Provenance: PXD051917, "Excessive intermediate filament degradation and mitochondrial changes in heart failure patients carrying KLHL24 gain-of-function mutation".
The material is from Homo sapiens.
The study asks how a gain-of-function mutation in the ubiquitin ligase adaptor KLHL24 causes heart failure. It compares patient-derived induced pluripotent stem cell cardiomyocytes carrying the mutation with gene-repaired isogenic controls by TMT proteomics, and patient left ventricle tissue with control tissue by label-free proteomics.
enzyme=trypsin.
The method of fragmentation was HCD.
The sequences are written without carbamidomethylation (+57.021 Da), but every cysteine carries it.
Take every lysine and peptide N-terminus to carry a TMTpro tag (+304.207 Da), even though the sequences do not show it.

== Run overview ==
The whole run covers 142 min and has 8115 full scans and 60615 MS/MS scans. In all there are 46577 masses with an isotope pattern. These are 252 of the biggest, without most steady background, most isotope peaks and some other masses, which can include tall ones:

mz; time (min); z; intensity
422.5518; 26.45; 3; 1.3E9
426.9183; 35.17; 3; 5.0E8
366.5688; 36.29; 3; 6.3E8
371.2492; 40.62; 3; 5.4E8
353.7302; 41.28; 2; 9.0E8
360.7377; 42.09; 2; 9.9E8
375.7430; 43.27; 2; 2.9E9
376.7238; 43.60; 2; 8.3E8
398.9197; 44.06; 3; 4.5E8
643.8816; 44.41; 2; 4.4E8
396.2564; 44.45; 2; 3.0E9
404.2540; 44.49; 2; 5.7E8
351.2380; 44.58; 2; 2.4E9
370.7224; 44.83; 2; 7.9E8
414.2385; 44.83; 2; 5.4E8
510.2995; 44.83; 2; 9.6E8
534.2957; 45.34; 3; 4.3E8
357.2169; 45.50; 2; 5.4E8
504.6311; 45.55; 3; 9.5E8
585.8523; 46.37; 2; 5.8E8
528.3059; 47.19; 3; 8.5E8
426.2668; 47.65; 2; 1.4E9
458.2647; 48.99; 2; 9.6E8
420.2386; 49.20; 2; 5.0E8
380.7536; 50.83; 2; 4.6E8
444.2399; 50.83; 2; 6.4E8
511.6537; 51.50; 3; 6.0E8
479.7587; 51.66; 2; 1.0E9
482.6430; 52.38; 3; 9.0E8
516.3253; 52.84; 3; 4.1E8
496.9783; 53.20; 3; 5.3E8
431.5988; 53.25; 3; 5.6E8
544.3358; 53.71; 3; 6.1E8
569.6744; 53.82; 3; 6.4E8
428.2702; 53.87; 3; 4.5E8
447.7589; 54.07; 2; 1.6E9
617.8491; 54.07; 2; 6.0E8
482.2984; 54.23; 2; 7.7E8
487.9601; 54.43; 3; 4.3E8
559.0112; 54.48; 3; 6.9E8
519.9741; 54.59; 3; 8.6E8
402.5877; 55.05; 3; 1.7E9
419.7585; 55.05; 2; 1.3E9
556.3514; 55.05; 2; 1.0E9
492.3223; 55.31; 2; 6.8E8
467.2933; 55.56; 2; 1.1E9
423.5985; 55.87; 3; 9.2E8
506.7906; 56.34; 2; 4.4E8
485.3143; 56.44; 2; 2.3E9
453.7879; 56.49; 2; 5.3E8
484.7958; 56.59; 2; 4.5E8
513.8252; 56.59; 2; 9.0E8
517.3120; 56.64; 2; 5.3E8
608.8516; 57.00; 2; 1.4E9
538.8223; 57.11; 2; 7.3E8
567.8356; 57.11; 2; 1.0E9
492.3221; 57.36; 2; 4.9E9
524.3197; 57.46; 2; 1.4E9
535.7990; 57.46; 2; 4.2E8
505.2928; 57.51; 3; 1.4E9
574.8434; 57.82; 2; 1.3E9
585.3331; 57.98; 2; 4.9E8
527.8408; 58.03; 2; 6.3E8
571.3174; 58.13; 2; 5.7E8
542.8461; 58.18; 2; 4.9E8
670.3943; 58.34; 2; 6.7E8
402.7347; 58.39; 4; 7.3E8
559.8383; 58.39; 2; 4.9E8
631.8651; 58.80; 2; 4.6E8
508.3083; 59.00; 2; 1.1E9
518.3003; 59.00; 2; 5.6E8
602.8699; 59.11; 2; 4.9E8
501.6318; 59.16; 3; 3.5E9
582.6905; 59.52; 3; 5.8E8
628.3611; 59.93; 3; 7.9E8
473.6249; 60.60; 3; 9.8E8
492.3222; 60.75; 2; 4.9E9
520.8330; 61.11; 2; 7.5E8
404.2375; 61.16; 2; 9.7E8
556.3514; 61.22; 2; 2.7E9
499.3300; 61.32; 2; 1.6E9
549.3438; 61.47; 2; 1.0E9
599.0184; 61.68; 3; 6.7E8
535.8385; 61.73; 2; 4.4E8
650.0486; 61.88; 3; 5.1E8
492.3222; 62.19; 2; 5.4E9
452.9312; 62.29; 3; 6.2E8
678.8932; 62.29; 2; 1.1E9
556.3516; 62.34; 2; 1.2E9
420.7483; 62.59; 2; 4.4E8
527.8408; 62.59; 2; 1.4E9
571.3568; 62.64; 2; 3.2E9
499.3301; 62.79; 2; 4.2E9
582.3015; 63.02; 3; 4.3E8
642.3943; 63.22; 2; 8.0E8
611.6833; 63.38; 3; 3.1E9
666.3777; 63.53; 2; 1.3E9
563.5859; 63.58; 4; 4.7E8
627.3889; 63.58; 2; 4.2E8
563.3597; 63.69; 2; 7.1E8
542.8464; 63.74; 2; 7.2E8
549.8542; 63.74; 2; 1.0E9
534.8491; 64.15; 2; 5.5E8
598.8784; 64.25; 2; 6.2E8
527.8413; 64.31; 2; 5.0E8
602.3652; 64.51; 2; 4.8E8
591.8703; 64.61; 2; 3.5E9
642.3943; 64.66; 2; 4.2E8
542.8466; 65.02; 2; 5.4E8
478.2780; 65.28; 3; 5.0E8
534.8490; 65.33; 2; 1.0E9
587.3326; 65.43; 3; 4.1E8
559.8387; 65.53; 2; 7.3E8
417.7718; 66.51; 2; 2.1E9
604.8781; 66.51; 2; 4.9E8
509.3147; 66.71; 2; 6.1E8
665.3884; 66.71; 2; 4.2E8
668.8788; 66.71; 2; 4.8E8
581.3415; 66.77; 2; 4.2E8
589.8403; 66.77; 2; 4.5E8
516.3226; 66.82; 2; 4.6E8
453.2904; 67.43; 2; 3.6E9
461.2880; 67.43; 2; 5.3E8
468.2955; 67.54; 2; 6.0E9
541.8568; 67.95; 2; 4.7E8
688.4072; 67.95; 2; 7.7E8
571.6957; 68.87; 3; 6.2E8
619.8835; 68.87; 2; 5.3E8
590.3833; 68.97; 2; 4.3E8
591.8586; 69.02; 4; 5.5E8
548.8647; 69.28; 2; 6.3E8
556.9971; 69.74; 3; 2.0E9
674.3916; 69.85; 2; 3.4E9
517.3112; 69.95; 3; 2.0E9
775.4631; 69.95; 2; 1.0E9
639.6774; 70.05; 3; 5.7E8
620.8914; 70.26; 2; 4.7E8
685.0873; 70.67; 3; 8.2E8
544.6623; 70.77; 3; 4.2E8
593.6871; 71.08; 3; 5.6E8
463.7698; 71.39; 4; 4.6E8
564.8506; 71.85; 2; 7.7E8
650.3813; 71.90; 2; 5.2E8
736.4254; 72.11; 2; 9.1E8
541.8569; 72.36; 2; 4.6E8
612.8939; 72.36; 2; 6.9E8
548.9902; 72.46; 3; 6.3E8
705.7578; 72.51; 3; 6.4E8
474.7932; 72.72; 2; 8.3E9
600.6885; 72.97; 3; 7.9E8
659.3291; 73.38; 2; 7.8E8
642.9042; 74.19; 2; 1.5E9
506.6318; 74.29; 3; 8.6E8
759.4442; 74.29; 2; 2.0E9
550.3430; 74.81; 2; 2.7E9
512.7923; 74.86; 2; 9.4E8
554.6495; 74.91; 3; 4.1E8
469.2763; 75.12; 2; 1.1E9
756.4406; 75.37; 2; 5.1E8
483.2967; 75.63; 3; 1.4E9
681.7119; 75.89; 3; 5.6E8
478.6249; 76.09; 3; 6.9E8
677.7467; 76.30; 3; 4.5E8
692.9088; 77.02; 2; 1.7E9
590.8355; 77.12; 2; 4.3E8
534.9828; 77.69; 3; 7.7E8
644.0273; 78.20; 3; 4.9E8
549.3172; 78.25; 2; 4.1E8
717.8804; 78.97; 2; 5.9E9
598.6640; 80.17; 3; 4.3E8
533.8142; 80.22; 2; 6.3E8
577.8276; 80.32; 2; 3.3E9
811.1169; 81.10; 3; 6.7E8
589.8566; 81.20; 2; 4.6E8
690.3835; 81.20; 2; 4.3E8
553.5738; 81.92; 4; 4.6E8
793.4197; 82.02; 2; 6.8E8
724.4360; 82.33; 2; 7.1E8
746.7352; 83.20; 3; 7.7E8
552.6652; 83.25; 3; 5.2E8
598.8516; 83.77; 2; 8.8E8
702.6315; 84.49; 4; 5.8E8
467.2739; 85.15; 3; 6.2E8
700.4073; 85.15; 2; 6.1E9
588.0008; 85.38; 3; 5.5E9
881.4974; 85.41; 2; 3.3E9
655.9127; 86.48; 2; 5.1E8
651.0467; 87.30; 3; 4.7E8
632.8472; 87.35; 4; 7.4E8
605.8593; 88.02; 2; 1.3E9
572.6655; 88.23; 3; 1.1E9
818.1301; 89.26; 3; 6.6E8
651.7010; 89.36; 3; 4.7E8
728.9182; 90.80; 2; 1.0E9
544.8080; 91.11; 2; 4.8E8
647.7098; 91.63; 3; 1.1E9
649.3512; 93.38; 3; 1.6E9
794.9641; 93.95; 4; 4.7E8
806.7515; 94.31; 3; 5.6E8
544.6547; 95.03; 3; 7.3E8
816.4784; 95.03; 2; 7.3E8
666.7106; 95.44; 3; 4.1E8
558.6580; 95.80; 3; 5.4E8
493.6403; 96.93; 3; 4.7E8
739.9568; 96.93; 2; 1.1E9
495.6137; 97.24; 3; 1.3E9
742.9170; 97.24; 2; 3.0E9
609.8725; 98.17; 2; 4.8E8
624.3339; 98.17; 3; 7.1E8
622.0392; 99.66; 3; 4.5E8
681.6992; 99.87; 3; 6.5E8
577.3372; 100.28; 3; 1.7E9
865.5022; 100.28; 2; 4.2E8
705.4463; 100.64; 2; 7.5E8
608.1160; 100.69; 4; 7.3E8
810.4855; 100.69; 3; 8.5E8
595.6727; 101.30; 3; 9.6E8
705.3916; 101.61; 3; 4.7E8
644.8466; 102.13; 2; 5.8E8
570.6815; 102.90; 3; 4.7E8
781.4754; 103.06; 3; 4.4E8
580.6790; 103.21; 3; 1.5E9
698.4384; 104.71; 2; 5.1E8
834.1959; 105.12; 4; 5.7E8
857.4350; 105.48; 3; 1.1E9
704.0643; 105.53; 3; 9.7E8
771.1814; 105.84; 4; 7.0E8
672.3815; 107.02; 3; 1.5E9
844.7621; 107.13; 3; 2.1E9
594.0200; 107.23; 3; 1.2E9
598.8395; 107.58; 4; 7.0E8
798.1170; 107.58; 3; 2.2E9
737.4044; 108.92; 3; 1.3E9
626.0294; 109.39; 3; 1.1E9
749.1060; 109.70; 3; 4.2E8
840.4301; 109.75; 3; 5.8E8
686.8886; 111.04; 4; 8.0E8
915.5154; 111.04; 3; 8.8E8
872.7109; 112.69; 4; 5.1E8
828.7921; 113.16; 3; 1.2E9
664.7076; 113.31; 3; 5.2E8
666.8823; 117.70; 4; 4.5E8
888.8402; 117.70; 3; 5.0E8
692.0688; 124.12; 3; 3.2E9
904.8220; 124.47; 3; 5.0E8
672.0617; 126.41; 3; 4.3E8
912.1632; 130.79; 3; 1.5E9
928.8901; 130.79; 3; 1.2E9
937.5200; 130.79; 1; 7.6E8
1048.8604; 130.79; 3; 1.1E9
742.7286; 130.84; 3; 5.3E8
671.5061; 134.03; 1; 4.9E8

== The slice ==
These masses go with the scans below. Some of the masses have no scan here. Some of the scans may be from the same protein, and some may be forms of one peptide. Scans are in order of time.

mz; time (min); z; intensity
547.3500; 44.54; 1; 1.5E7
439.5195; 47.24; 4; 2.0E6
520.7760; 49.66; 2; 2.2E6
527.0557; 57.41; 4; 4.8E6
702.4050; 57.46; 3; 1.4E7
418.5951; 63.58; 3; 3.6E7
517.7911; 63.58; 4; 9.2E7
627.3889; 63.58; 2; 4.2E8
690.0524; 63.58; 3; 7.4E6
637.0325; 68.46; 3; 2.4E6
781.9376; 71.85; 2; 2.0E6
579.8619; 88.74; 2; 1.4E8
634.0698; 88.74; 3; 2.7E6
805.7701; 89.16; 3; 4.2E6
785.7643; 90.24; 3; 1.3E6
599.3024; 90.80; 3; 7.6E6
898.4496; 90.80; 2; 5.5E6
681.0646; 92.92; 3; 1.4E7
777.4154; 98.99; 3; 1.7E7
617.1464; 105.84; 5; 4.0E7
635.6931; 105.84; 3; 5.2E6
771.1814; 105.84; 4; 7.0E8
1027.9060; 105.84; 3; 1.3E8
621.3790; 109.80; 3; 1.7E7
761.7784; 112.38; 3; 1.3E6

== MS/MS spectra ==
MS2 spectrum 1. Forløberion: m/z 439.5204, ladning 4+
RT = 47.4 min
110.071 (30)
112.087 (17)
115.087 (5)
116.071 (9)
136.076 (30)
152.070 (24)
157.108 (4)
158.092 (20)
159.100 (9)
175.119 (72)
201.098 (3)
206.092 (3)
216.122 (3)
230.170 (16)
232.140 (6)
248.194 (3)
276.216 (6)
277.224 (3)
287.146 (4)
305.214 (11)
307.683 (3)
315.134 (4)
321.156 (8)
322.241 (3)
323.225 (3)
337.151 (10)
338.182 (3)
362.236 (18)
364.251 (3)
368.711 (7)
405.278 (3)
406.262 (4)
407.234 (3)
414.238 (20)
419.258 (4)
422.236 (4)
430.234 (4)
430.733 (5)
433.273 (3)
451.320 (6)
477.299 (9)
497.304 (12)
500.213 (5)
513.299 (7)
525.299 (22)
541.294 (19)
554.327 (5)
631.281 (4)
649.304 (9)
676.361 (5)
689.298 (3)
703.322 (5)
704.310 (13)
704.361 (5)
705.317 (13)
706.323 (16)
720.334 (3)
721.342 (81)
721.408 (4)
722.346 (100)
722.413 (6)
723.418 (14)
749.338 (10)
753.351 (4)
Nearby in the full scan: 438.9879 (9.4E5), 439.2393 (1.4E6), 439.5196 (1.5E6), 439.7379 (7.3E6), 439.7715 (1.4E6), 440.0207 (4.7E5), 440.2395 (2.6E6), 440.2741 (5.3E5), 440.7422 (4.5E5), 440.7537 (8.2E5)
Explained peaks: 110.07 H immonium, 305.21 cleaved tag, 307.68 b3 2+, 406.26 b1, 451.32 y1, 477.30 b2
Best candidate: TAHEKEK (35%)

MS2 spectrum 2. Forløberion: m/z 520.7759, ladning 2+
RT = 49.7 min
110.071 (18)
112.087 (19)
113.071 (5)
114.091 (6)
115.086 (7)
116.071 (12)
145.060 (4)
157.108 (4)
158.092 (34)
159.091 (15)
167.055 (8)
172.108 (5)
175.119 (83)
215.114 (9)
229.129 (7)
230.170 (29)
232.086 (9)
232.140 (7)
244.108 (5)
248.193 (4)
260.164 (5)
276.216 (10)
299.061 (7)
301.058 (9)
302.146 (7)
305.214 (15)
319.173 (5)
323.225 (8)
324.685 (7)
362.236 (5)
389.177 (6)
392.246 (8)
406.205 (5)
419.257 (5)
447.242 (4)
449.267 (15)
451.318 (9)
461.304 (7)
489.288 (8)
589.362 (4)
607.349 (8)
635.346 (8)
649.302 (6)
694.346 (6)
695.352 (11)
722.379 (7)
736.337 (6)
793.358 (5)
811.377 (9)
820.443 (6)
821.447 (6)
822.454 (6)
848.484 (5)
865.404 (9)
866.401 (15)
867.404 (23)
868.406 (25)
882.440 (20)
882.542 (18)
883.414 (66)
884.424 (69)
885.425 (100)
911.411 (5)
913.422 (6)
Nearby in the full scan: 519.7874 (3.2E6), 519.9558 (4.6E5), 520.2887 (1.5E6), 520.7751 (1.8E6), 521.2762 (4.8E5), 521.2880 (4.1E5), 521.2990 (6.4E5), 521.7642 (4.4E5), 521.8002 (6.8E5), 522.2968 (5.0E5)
Explained peaks: 112.09 R-NH3 immonium, 157.11 y1-H2O, 158.09 y1-NH3, 159.09 W immonium, 175.12 y1, 215.11 y2-NH3, 232.14 y2, 302.15 y3-NH3, 305.21 cleaved tag, 319.17 y3, 389.18 y4-NH3, 392.25 b1, 406.21 y4, 449.27 b2, 607.35 a3, 635.35 b3, 649.30 y6, 722.38 b4
Best candidate: SGWSSGR (99%)

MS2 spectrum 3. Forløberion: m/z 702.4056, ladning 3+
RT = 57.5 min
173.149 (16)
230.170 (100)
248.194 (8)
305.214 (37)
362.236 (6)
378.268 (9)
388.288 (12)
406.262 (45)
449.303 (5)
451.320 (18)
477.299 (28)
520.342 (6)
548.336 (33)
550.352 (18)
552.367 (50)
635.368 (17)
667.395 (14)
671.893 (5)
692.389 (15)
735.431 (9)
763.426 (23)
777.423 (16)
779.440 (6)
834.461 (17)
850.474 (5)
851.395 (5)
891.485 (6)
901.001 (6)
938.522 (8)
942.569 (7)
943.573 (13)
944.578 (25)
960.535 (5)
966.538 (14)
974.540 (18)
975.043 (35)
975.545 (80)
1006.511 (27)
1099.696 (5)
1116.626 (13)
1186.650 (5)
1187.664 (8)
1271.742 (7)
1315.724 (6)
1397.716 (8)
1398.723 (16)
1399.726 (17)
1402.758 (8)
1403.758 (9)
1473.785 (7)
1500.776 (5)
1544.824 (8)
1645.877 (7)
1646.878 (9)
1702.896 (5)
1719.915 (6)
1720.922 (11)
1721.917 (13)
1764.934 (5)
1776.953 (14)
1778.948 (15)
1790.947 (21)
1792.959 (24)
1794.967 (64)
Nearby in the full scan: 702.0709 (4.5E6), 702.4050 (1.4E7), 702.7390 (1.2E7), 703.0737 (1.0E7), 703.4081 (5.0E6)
Explained peaks: 305.21 cleaved tag, 378.27 a1, 406.26 b1, 449.30 a2, 451.32 y1, 477.30 b2, 520.34 a3, 548.34 b3, 550.35 y4 2+, 552.37 y2, 635.37 b4, 667.40 y3, 671.89 y7 2+, 692.39 b5, 735.43 a6, 763.43 b6, 777.42 b11 2+, 779.44 y10 2+, 834.46 b7, 850.47 y12 2+, 891.49 b8, 1006.51 b9, 1099.70 y4, 1271.74 y6
Best candidate: TAASGAAGDKDTK (99%)

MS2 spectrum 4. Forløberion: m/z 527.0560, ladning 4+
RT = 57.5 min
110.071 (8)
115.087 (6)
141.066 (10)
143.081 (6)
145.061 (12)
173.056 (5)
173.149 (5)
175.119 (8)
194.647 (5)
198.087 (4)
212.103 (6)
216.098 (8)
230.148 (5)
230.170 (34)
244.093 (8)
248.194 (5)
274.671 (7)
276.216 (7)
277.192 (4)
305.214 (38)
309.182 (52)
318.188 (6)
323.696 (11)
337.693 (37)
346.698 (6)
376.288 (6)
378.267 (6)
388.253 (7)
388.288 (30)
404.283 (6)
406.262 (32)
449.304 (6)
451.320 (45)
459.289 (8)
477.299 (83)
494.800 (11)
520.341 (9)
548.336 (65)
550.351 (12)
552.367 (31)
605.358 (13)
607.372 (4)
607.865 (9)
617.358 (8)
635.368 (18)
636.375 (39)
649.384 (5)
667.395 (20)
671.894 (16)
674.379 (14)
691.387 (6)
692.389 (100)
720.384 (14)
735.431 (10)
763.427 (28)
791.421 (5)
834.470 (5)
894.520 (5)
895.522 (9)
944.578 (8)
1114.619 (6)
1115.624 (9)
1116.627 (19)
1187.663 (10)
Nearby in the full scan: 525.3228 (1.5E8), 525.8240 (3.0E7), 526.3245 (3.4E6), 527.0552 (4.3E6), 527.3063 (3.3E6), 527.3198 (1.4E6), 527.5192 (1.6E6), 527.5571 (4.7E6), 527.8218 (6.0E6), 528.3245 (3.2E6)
Same neutral mass as scan 3, in a different charge state and at about the same time. Shared peaks include scan 3's b5, b6, b7, y1, y2, y3, y4 2+ and y7 2+.
Explained peaks: 115.09 internal AA-CO, 143.08 internal AA, 145.06 internal SG, 173.06 internal GD, 198.09 internal ASG-H2O, 216.10 internal ASG, 244.09 internal AGD, 305.21 cleaved tag, 378.27 a1, 406.26 b1, 449.30 a2, 451.32 y1, 459.29 b2-H2O, 477.30 b2, 520.34 a3, 548.34 b3, 550.35 y4 2+, 552.37 y2, 605.36 internal GDK, 607.37 a4, 607.87 y5 2+, 617.36 b4-H2O, 635.37 b4, 636.38 y6 2+, 649.38 y3-H2O, 667.40 y3, 671.89 y7 2+, 674.38 b5-H2O, 692.39 b5, 720.38 internal GDKD, 735.43 a6, 763.43 b6, 834.47 b7
Best candidate: TAASGAAGDKDTK (99%)

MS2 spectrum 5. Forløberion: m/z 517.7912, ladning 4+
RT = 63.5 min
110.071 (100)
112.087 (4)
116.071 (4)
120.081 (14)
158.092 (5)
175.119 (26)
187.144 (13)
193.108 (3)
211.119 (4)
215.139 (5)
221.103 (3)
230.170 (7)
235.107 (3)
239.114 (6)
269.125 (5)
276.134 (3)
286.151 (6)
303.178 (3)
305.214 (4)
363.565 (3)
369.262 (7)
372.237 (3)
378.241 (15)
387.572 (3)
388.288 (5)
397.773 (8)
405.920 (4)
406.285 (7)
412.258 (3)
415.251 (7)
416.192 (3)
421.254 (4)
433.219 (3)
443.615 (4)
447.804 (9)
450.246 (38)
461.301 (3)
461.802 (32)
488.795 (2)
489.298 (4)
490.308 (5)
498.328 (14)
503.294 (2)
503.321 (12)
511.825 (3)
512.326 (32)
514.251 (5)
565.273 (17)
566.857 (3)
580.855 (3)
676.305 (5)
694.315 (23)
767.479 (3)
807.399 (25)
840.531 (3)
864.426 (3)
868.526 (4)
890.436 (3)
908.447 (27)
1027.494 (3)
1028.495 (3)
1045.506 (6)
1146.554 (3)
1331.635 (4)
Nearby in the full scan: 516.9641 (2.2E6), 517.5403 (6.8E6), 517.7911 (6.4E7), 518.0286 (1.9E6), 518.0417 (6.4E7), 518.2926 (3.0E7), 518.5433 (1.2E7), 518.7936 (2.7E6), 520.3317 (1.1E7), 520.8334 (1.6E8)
Explained peaks: 110.07 H immonium, 112.09 R-NH3 immonium, 120.08 F immonium, 158.09 y1-NH3, 175.12 y1, 187.14 internal TL-CO, 211.12 internal TH-CO, 215.14 internal TL, 221.10 internal TH-H2O, 239.11 internal TH, 276.13 internal FQ, 286.15 y2-NH3, 303.18 y2, 305.21 cleaved tag, 369.26 b1 2+, 387.57 b5 3+, 397.77 b2 2+, 421.25 b6 3+, 433.22 y3-NH3, 450.25 y3, 461.80 b3 2+, 503.32 b4-H2O 2+, 512.33 b4 2+, 514.25 y8-H2O 2+, 565.27 y4, 580.86 b5 2+, 676.31 y5-H2O, 694.32 y5, 807.40 y6, 890.44 y7-H2O, 908.45 y7, 1027.49 y8-H2O, 1028.50 y8-H2O 13C, 1045.51 y8, 1146.55 y9, 1331.64 y11
Best candidate: KGQTHTLEDFQR (99%)

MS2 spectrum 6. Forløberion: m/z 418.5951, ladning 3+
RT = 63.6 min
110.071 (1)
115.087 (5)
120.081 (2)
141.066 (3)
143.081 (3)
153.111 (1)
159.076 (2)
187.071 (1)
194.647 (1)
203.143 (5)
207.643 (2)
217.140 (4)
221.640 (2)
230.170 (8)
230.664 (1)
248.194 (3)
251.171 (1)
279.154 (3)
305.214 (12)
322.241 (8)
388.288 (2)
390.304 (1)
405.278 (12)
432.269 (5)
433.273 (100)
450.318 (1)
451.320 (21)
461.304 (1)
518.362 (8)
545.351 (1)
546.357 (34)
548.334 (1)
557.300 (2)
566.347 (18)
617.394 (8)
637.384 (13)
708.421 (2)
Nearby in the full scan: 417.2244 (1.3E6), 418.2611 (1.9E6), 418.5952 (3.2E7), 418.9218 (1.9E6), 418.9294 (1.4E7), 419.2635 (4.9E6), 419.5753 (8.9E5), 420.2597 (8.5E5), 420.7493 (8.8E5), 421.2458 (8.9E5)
Explained peaks: 115.09 internal AA-CO, 143.08 internal AA, 159.08 internal AD-CO, 187.07 internal AD, 305.21 cleaved tag, 405.28 a2, 433.27 b2, 451.32 y1, 518.36 a3, 546.36 b3, 548.33 y2-H2O, 566.35 y2, 617.39 b4, 637.38 y3, 708.42 y4
Best candidate: AGLAADK (99%)

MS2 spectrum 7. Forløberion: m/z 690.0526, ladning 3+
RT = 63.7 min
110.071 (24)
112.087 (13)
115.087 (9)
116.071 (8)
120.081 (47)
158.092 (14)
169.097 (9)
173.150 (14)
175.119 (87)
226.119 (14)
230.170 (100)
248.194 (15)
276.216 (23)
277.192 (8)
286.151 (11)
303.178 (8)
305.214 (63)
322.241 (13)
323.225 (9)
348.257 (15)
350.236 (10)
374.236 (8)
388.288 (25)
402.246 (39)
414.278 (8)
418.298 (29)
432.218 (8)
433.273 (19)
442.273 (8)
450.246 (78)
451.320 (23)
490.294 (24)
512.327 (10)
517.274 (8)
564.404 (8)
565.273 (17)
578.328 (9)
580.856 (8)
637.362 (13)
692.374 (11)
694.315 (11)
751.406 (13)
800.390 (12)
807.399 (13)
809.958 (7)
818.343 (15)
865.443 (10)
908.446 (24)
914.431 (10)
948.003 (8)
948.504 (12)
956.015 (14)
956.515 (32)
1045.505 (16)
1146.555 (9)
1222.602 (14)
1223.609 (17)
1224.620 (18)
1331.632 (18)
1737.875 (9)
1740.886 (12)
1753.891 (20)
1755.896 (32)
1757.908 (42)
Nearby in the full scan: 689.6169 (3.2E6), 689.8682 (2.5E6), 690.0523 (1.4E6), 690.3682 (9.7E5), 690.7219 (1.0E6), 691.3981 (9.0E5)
The same neutral mass as scan 5, at another charge and at about the same time. Recurring here: scan 5's y3, y4, y5, y6, y7, y8, y9 and y11.
Explained peaks: 110.07 H immonium, 112.09 R-NH3 immonium, 120.08 F immonium, 158.09 y1-NH3, 175.12 y1, 286.15 y2-NH3, 303.18 y2, 305.21 cleaved tag, 450.25 y3, 512.33 b4 2+, 565.27 y4, 580.86 b5 2+, 694.32 y5, 807.40 y6, 809.96 b9 2+, 908.45 y7, 1045.51 y8, 1146.56 y9, 1331.63 y11
Best candidate: KGQTHTLEDFQR (99%)

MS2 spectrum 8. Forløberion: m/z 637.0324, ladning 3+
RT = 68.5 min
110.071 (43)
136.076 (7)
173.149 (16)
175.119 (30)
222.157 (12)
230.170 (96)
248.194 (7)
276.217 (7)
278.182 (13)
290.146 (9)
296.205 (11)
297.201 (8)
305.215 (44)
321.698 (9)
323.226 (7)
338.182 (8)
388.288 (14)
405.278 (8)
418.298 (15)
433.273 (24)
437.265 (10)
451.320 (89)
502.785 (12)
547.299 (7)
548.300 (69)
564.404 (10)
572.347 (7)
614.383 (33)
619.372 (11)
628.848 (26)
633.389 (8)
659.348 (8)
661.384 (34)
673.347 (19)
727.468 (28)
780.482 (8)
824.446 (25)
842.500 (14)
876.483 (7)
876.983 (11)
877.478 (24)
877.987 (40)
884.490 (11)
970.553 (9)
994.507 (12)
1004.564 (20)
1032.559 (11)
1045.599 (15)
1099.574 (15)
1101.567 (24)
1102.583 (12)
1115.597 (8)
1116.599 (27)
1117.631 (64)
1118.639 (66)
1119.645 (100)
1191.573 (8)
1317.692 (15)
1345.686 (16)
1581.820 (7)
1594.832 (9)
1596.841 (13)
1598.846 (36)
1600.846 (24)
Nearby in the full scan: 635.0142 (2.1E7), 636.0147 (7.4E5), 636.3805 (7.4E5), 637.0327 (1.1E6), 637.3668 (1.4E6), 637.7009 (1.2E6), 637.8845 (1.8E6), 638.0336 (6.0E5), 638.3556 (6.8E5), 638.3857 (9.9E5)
Explained peaks: 305.22 cleaved tag, 405.28 a1, 433.27 b1, 451.32 y1, 564.40 y2, 572.35 b2-NH3, 673.35 b10 2+, 780.48 y4, 884.49 b6-NH3, 1004.56 a7, 1032.56 b7, 1317.69 a10, 1345.69 b10
Best candidate: QRPSGAMPSEIK (90%)

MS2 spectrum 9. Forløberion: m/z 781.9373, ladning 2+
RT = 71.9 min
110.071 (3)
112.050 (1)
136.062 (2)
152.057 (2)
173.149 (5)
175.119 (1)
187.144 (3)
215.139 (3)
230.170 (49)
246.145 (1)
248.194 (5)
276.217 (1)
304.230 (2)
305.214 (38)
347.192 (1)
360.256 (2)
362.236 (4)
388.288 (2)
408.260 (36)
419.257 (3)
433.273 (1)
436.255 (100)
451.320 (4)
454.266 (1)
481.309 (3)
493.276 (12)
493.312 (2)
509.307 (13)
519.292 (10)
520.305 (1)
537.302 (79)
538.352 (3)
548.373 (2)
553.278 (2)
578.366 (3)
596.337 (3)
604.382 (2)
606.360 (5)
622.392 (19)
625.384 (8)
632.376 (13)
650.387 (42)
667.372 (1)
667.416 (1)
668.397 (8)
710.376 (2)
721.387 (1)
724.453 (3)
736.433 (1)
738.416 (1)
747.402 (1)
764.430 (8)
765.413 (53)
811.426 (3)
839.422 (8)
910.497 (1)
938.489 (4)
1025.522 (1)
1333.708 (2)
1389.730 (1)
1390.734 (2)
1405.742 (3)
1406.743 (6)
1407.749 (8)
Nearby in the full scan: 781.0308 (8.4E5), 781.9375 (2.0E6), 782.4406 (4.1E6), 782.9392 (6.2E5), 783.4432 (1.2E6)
Explained peaks: 305.21 cleaved tag, 362.24 b1, 451.32 y1, 481.31 a2, 509.31 b2, 538.35 y2, 596.34 b3, 625.38 y3, 710.38 b4, 724.45 y4, 811.43 a5, 839.42 b5, 910.50 a6, 938.49 b6, 1025.52 b7
Best candidate: GFSNEVSSK (90%)

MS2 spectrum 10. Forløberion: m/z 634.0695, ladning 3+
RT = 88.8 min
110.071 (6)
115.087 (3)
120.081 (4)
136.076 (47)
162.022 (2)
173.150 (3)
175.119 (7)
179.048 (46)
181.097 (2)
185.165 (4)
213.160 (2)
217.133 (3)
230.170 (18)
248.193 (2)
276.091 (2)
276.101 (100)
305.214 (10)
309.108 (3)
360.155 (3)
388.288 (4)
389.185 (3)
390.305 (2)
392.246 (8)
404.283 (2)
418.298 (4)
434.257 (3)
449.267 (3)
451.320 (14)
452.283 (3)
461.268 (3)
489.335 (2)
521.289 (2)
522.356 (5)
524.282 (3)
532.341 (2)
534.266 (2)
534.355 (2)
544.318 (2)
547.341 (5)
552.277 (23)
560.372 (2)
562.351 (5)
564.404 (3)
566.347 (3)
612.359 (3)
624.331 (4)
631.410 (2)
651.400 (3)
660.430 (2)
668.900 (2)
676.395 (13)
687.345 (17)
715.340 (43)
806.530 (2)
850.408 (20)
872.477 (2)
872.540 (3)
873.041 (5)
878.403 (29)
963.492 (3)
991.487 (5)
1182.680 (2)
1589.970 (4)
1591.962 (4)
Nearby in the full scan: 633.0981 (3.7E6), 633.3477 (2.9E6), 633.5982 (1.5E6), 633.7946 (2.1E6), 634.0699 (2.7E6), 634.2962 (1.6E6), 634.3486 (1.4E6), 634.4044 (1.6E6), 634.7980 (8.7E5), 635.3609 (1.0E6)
Explained peaks: 305.21 cleaved tag, 390.31 a1, 418.30 b1, 451.32 y1, 547.34 b2, 564.40 y2, 612.36 b5 2+, 668.90 b6 2+, 806.53 y4
Best candidate: LEKDEIIK (85%)

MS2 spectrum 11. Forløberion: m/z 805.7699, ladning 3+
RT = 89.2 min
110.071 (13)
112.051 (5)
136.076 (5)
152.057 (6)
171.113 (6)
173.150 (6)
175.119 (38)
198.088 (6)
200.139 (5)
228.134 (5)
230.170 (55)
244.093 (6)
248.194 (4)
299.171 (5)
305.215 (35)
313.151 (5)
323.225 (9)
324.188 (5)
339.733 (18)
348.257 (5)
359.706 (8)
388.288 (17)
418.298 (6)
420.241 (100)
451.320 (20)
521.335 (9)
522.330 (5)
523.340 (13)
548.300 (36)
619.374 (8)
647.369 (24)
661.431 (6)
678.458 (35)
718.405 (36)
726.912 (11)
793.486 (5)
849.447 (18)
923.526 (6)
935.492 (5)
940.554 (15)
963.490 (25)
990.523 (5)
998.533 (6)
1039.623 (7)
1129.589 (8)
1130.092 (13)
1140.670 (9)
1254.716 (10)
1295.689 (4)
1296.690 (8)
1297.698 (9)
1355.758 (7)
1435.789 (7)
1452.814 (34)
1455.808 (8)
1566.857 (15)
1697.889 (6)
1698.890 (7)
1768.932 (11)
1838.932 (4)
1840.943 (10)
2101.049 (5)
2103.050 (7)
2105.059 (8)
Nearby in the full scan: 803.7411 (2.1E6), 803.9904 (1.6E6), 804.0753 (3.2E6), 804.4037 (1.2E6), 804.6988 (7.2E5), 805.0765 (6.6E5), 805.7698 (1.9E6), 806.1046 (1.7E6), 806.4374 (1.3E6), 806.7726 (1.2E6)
Explained peaks: 175.12 y1, 299.17 internal QVA, 305.22 cleaved tag, 313.15 internal NPT, 339.73 y3 2+, 619.37 internal DAK, 661.43 y3-NH3, 678.46 y3, 726.91 y10 2+, 793.49 y4, 849.45 y12 2+, 923.53 y5-NH3, 940.55 y5, 998.53 y15 2+, 1039.62 y6, 1140.67 y7, 1254.72 y8, 1355.76 y9, 1435.79 y10-NH3, 1452.81 y10, 1566.86 y11, 1697.89 y12, 1698.89 y12 13C, 1768.93 y13
Best candidate: NQVAMNPTNTVFDAKR isolated at M+1 (90%)

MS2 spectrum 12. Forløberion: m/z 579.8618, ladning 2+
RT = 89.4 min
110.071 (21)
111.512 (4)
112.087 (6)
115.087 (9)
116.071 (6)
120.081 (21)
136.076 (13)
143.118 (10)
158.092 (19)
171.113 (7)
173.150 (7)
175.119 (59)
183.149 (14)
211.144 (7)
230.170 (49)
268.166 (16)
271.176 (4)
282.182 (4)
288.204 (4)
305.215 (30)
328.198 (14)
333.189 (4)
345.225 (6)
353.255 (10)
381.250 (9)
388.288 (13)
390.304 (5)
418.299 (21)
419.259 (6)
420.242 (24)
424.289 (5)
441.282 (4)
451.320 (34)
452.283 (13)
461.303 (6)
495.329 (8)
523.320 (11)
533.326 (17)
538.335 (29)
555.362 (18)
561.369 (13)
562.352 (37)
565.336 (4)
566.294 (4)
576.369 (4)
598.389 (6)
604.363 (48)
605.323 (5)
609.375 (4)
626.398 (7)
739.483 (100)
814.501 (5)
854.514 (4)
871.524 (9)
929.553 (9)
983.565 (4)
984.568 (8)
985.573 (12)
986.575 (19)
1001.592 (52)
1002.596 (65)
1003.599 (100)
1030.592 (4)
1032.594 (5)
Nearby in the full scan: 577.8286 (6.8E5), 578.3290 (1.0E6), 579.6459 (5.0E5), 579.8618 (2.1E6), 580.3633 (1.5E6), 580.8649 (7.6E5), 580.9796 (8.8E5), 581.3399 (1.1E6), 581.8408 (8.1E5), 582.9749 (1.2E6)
Explained peaks: 112.09 R-NH3 immonium, 158.09 y1-NH3, 175.12 y1, 268.17 internal PIG, 271.18 y2-NH3, 282.18 internal LAP, 288.20 y2, 305.22 cleaved tag, 328.20 y3-NH3, 345.23 y3, 381.25 internal PIGI, 420.24 b1, 441.28 y4-NH3, 533.33 b2, 538.34 y5-NH3, 555.36 y5, 576.37 a3, 604.36 b3, 609.38 y6-NH3, 626.40 y6, 739.48 y7, 814.50 b5, 871.52 b6
Best candidate: DLAPIGIR (99%)

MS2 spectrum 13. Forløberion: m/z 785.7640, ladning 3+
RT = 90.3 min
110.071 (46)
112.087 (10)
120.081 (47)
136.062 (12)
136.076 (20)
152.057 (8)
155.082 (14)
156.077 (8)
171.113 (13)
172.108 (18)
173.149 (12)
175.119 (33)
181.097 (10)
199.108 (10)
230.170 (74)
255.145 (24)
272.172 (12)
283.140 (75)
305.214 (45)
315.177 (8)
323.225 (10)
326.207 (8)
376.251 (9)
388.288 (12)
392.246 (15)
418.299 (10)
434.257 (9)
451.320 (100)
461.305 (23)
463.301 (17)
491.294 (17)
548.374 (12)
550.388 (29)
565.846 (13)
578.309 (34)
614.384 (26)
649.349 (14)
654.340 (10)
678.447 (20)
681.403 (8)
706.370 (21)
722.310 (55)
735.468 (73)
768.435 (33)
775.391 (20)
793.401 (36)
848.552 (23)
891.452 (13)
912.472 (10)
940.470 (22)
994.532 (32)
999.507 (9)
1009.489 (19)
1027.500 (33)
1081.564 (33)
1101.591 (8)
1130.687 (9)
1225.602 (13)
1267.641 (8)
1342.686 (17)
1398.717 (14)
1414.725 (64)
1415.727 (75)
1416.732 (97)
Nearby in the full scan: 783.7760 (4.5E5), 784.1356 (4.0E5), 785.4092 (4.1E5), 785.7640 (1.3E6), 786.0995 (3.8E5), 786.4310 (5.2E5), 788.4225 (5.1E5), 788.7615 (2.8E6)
Explained peaks: 120.08 F immonium, 283.14 internal PGQ, 305.21 cleaved tag, 392.25 b1, 451.32 y1, 550.39 y2, 565.85 y9 2+, 578.31 b3, 649.35 b4, 678.45 y4, 706.37 b5, 735.47 y5, 775.39 b6-H2O, 793.40 b6, 848.55 y6, 912.47 a7, 940.47 b7, 999.51 a8, 1009.49 b8-H2O, 1027.50 b8, 1130.69 y9, 1225.60 b10
Best candidate: SADAGSFSPTPGQIGGAVK (99%)

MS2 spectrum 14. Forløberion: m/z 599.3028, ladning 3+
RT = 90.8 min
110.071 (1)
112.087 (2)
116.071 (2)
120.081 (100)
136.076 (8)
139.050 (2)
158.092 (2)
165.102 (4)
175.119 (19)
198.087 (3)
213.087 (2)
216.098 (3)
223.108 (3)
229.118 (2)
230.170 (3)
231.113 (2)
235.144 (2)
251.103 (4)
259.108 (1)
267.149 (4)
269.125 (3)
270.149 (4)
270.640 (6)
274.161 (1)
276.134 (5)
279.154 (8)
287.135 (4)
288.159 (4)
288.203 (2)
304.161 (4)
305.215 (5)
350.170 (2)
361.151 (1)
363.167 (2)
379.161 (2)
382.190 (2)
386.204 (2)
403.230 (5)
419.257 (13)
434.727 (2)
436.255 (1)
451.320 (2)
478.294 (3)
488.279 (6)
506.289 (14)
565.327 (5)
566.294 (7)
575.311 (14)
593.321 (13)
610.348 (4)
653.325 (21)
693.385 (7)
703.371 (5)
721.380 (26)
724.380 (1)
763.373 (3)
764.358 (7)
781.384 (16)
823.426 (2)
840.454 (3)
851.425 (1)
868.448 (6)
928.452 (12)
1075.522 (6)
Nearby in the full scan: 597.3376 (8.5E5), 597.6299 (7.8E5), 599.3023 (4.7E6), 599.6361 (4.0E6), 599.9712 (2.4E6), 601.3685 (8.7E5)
Explained peaks: 112.09 R-NH3 immonium, 120.08 F immonium, 136.08 Y immonium, 158.09 y1-NH3, 175.12 y1, 198.09 internal SQ-H2O, 216.10 internal SQ, 223.11 internal SY-CO, 229.12 internal VE, 251.10 internal SY, 276.13 internal QF, 287.14 y2-NH3, 304.16 y2, 305.22 cleaved tag, 350.17 internal SYV, 361.15 internal QSY-H2O, 363.17 internal SQF, 379.16 internal QSY, 382.19 y6-H2O 2+, 386.20 y3-NH3, 403.23 y3, 419.26 b1, 478.29 a2, 488.28 b2-H2O, 506.29 b2, 565.33 a3, 566.29 y4, 575.31 b3-H2O, 593.32 b3, 653.33 y5, 693.39 a4, 703.37 b4-H2O, 721.38 b4, 763.37 y6-H2O, 764.36 y6-NH3, 781.38 y6, 840.45 a5, 851.43 b5-NH3, 868.45 b5, 928.45 y7, 1075.52 y8
Best candidate: NSSQFFQSYVER (99%)

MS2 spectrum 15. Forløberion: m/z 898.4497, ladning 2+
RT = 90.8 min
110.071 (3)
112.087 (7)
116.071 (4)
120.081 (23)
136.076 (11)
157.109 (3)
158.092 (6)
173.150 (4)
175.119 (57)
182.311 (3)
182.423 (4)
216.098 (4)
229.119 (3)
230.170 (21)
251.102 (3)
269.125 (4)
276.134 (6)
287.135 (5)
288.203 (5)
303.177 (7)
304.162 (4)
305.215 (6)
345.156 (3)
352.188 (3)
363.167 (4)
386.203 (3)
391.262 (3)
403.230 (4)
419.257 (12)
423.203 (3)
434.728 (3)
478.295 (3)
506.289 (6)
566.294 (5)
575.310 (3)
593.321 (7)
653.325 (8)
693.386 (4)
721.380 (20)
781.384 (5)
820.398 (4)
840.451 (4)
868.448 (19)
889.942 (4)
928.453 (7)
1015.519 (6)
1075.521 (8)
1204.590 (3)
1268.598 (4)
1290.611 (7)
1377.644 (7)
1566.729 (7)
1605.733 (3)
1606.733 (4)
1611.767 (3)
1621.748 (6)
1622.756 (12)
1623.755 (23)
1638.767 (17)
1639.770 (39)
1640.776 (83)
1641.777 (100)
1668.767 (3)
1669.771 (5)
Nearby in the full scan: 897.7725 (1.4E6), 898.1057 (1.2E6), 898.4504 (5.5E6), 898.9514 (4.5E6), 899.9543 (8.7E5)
The same neutral mass as scan 14, at another charge and at about the same time. Shared peaks include that scan's y1, y2, y3, y4, y5, y6, y7 and y8.
Explained peaks: 112.09 R-NH3 immonium, 120.08 F immonium, 136.08 Y immonium, 157.11 y1-H2O, 158.09 y1-NH3, 175.12 y1, 287.14 y2-NH3, 304.16 y2, 305.22 cleaved tag, 345.16 internal SQF-H2O, 363.17 internal SQF, 386.20 y3-NH3, 391.26 a1, 403.23 y3, 419.26 b1, 423.20 internal QFF, 478.30 a2, 506.29 b2, 566.29 y4, 575.31 b3-H2O, 593.32 b3, 653.33 y5, 693.39 a4, 721.38 b4, 781.38 y6, 840.45 a5, 868.45 b5, 889.94 precursor-NH3 2+, 928.45 y7, 1015.52 b6, 1075.52 y8, 1290.61 y10, 1377.64 y11
Best candidate: NSSQFFQSYVER (99%)

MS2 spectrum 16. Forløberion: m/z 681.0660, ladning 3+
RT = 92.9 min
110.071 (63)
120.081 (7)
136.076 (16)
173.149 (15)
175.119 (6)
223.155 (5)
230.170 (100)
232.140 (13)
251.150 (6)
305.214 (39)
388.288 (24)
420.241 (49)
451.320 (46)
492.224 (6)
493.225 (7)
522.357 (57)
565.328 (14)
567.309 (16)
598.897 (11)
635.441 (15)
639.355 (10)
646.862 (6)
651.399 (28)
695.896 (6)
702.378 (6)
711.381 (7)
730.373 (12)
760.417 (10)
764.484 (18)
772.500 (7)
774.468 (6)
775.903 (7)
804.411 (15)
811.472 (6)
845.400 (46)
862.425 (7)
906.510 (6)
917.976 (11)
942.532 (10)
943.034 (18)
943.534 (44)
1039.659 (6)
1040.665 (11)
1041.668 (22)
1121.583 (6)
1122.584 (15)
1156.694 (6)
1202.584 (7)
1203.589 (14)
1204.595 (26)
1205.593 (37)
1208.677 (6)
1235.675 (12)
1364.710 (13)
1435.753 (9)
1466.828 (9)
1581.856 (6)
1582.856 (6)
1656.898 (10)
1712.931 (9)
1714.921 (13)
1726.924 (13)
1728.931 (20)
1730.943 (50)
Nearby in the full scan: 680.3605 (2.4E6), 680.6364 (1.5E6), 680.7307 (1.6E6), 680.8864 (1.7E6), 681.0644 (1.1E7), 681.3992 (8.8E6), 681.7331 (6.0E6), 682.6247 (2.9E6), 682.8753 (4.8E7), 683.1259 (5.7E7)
Explained peaks: 120.08 F immonium, 136.08 Y immonium, 305.21 cleaved tag, 420.24 b1, 451.32 y1, 522.36 y2, 567.31 b2, 598.90 y5 2+, 639.36 b5 2+, 651.40 y3, 695.90 b6 2+, 702.38 a3, 730.37 b3, 760.42 b7 2+, 764.48 y4, 811.47 y8 2+, 845.40 b4
Best candidate: DFYDKIEAK (99%)

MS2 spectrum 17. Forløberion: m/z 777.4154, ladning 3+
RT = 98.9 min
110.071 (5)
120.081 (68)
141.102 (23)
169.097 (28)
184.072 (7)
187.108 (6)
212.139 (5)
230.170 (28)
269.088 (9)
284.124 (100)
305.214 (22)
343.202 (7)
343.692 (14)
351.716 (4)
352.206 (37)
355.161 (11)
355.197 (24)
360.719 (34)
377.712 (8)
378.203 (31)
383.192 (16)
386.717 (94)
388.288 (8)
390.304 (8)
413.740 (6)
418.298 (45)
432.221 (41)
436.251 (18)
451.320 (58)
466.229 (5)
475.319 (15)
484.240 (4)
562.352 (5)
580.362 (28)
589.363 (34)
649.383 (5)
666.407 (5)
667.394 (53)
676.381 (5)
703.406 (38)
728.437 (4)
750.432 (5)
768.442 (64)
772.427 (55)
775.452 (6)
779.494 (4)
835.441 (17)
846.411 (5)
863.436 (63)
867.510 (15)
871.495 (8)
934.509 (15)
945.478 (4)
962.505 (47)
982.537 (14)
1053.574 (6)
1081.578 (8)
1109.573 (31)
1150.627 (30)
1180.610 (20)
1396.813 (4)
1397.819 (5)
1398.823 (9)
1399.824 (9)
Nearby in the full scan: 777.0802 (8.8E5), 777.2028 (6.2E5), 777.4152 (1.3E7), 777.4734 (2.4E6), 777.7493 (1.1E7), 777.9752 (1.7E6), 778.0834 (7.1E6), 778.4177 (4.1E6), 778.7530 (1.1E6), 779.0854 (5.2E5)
Explained peaks: 120.08 F immonium, 141.10 internal AP-CO, 169.10 internal AP, 284.12 internal PAD, 305.21 cleaved tag, 355.16 internal APAD, 383.19 internal PADV, 390.30 a1, 418.30 b1, 451.32 y1, 475.32 b2, 484.24 internal PADVT, 562.35 y2-H2O, 580.36 y2, 589.36 b3, 649.38 y3-H2O, 667.39 y3, 703.41 b4, 750.43 y4-H2O, 768.44 y4, 835.44 a5, 846.41 b5-NH3, 863.44 b5, 867.51 y5, 934.51 a6, 945.48 b6-NH3, 962.51 b6, 982.54 y6, 1053.57 y7, 1081.58 a7, 1109.57 b7, 1150.63 y8, 1180.61 b8
Best candidate: LGNNCVFAPADVTSEK (99%)

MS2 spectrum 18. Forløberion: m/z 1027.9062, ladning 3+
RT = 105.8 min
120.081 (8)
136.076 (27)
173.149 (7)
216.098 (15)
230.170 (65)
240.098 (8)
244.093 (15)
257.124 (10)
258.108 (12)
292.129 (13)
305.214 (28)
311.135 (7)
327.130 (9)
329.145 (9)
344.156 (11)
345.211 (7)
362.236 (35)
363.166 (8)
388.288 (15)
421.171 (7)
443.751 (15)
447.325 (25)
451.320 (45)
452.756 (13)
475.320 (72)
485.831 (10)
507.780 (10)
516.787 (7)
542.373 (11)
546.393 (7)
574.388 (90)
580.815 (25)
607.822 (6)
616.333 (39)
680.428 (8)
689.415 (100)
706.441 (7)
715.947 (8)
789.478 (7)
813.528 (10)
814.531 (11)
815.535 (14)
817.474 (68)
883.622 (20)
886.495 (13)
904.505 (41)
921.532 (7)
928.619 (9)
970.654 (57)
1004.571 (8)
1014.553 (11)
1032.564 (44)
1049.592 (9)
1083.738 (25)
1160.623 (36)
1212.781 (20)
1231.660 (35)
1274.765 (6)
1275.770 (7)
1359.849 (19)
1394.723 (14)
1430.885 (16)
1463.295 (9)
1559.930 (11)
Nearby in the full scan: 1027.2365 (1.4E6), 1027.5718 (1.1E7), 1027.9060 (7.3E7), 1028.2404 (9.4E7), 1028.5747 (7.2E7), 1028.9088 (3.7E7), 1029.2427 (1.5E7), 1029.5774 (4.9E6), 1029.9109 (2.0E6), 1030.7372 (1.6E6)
Explained peaks: 120.08 F immonium, 136.08 Y immonium, 216.10 internal QS, 240.10 internal QE-H2O, 244.09 internal DQ, 257.12 internal QQ, 258.11 internal QE, 292.13 internal YQ, 305.21 cleaved tag, 311.14 internal QEA-H2O, 329.15 internal QEA, 344.16 internal QSQ, 362.24 b1, 363.17 internal QAY, 421.17 internal YQE, 447.33 a2, 451.32 y1, 475.32 b2, 485.83 y3 2+, 542.37 y4 2+, 546.39 a3, 574.39 b3, 680.43 y6 2+, 689.42 b4, 715.95 y7 2+, 789.48 a5, 817.47 b5, 883.62 y2, 886.50 b6-H2O, 904.51 b6, 970.65 y3, 1004.57 a7, 1014.55 b7-H2O, 1032.56 b7, 1083.74 y4, 1160.62 b8, 1212.78 y5, 1231.66 b9, 1359.85 y6, 1394.72 b10, 1430.89 y7, 1559.93 y8
Best candidate: GIVDQSQQAYQEAFEISKK (99%)

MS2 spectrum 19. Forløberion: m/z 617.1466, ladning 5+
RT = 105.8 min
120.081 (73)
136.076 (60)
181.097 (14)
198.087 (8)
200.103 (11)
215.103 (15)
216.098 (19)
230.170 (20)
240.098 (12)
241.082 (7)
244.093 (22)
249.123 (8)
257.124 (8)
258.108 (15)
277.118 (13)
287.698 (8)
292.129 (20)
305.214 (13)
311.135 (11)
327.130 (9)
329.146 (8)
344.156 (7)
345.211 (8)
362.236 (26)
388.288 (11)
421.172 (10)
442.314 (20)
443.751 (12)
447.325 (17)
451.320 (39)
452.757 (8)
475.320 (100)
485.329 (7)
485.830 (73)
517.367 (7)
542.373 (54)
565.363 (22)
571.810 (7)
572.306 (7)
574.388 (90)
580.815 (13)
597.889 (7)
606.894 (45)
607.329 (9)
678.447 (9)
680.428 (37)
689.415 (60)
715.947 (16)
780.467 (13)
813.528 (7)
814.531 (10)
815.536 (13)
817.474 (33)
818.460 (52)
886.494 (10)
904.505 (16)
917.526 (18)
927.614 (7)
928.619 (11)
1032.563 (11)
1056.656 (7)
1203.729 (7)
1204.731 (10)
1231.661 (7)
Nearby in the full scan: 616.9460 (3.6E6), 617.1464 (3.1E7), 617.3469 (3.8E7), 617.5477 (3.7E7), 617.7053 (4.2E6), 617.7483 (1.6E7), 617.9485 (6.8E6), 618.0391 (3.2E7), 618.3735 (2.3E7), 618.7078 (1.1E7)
Same neutral mass as scan 18, at another charge and at about the same time. Recurring here: that scan's b6, b7, b9, y1, y3 2+, y4 2+, y6 2+ and y7 2+.
Explained peaks: 120.08 F immonium, 136.08 Y immonium, 198.09 internal QS-H2O, 200.10 internal QA, 215.10 internal VD, 216.10 internal QS, 240.10 internal QE-H2O, 244.09 internal DQ, 249.12 internal FE-CO, 257.12 internal QQ, 258.11 internal QE, 277.12 internal FE, 292.13 internal YQ, 305.21 cleaved tag, 311.14 internal QEA-H2O, 329.15 internal QEA, 344.16 internal QSQ, 362.24 b1, 421.17 internal YQE, 442.31 y2 2+, 447.33 a2, 451.32 y1, 475.32 b2, 485.83 y3 2+, 542.37 y4 2+, 574.39 b3, 597.89 y5-H2O 2+, 606.89 y5 2+, 680.43 y6 2+, 689.42 b4, 715.95 y7 2+, 780.47 y8 2+, 817.47 b5, 886.49 b6-H2O, 904.51 b6, 1032.56 b7, 1231.66 b9
Best candidate: GIVDQSQQAYQEAFEISKK (99%)

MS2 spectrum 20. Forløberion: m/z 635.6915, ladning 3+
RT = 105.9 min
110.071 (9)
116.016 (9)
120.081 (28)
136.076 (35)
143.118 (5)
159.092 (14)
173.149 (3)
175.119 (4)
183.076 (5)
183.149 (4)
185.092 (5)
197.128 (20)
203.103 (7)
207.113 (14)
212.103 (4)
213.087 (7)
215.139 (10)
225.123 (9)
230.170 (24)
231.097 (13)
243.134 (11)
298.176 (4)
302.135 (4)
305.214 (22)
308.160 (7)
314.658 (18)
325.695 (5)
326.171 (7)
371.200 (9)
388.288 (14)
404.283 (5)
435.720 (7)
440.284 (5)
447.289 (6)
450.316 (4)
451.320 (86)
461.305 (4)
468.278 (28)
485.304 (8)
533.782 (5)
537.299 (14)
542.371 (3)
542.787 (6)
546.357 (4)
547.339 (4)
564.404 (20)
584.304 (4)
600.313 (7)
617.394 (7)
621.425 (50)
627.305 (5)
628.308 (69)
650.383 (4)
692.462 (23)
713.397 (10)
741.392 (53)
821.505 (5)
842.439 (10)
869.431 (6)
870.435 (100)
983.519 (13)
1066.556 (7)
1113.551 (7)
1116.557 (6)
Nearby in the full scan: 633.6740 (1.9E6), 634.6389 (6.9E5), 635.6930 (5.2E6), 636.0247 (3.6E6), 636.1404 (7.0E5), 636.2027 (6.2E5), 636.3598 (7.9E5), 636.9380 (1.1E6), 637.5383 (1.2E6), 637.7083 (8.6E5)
Explained peaks: 136.08 Y immonium, 197.13 internal LT-H2O, 203.10 internal TE-CO, 213.09 internal TE-H2O, 215.14 internal LT, 225.12 internal LE-H2O, 231.10 internal TE, 243.13 internal LE, 302.14 internal TEA, 305.21 cleaved tag, 440.28 a1, 451.32 y1, 468.28 b1, 564.40 y2, 600.31 a2, 621.43 y3, 628.31 b2, 692.46 y4, 713.40 a3, 741.39 b3, 821.51 y5, 842.44 a4, 870.44 b4, 983.52 b5, 1066.56 b6-H2O
Best candidate: YCLELTEAGLK (99%)

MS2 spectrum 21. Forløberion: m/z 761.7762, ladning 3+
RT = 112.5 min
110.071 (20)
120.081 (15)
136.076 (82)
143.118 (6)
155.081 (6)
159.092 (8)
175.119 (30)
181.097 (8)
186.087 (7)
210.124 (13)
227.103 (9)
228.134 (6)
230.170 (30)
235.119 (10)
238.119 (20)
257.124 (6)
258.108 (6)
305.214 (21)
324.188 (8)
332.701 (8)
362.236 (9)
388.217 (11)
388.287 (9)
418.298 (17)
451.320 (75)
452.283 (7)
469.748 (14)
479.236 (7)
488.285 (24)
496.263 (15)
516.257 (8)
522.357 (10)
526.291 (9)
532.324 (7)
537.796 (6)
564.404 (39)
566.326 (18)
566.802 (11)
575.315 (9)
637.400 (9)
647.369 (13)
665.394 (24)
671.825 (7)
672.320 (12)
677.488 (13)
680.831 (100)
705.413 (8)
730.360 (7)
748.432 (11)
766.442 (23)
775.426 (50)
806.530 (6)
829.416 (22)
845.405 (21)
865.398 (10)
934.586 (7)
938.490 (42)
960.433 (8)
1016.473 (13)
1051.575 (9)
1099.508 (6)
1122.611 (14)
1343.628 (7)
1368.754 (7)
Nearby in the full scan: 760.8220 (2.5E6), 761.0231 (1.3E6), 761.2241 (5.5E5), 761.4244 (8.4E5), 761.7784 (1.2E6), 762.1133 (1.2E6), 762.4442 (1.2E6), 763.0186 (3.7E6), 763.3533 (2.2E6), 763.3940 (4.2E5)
Explained peaks: 136.08 Y immonium, 257.12 internal QGA, 258.11 internal GAE, 305.21 cleaved tag, 418.30 b1, 451.32 y1, 564.40 y2, 647.37 b3, 677.49 y3, 775.43 b4, 806.53 y4, 934.59 y6, 938.49 b5, 1051.58 b6, 1122.61 b7
Best candidate: INDQYIAVQGAELIK (99%)

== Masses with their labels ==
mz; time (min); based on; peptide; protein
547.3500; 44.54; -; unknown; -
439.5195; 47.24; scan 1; TAHEKEK (only a guess); UBP1, if the peptide is right
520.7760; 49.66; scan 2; SGWSSGR; DDX50
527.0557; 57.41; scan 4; TAASGAAGDKDTK; CKAP5
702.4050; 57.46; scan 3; TAASGAAGDKDTK; CKAP5
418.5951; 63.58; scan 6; AGLAADK; CKAP5 (or a close relative)
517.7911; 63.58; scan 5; KGQTHTLEDFQR; HSD17B10
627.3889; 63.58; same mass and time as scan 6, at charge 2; AGLAADK; CKAP5 (or a close relative)
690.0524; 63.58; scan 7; KGQTHTLEDFQR; HSD17B10
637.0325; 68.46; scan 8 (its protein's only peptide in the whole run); QRPSGAMPSEIK; NOG (rests on one peptide)
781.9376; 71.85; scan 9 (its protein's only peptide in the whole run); GFSNEVSSK; NSRP1 (rests on one peptide)
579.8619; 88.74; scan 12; DLAPIGIR; HSD17B10
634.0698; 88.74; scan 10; LEKDEIIK; CKAP5
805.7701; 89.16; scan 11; NQVAMNPTNTVFDAKR isolated at M+1; -
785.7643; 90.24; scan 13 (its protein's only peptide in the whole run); SADAGSFSPTPGQIGGAVK; PIK3C2A (rests on one peptide)
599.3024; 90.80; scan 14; NSSQFFQSYVER; CKAP5
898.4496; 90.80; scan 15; NSSQFFQSYVER; CKAP5
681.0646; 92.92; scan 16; DFYDKIEAK; CKAP5
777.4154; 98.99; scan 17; LGNNCVFAPADVTSEK; HSD17B10
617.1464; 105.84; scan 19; GIVDQSQQAYQEAFEISKK; YWHAZ
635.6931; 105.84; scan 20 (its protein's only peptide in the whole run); YCLELTEAGLK; GSKIP (rests on one peptide)
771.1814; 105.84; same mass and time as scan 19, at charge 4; GIVDQSQQAYQEAFEISKK; YWHAZ
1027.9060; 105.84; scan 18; GIVDQSQQAYQEAFEISKK; YWHAZ
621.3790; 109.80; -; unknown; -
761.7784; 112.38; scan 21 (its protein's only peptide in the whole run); INDQYIAVQGAELIK; TMEM168 (rests on one peptide)

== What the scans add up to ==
- Scans 3, 4, 6, 10, 14, 15 and 16: 5 peptides of Cytoskeleton-associated protein 5 (CKAP5, Q14008). These scans cover residues 283-291, 505-511, 521-533, 1605-1612 and 1871-1882 of its 2032 residues. 1 of the peptides could also come from a close relative.
- Scans 5, 7, 12 and 17: 3 peptides of 3-hydroxyacyl-CoA dehydrogenase type-2 (HSD17B10, Q99714). These scans cover residues 54-69, 105-116 and 185-192 of its 261 residues.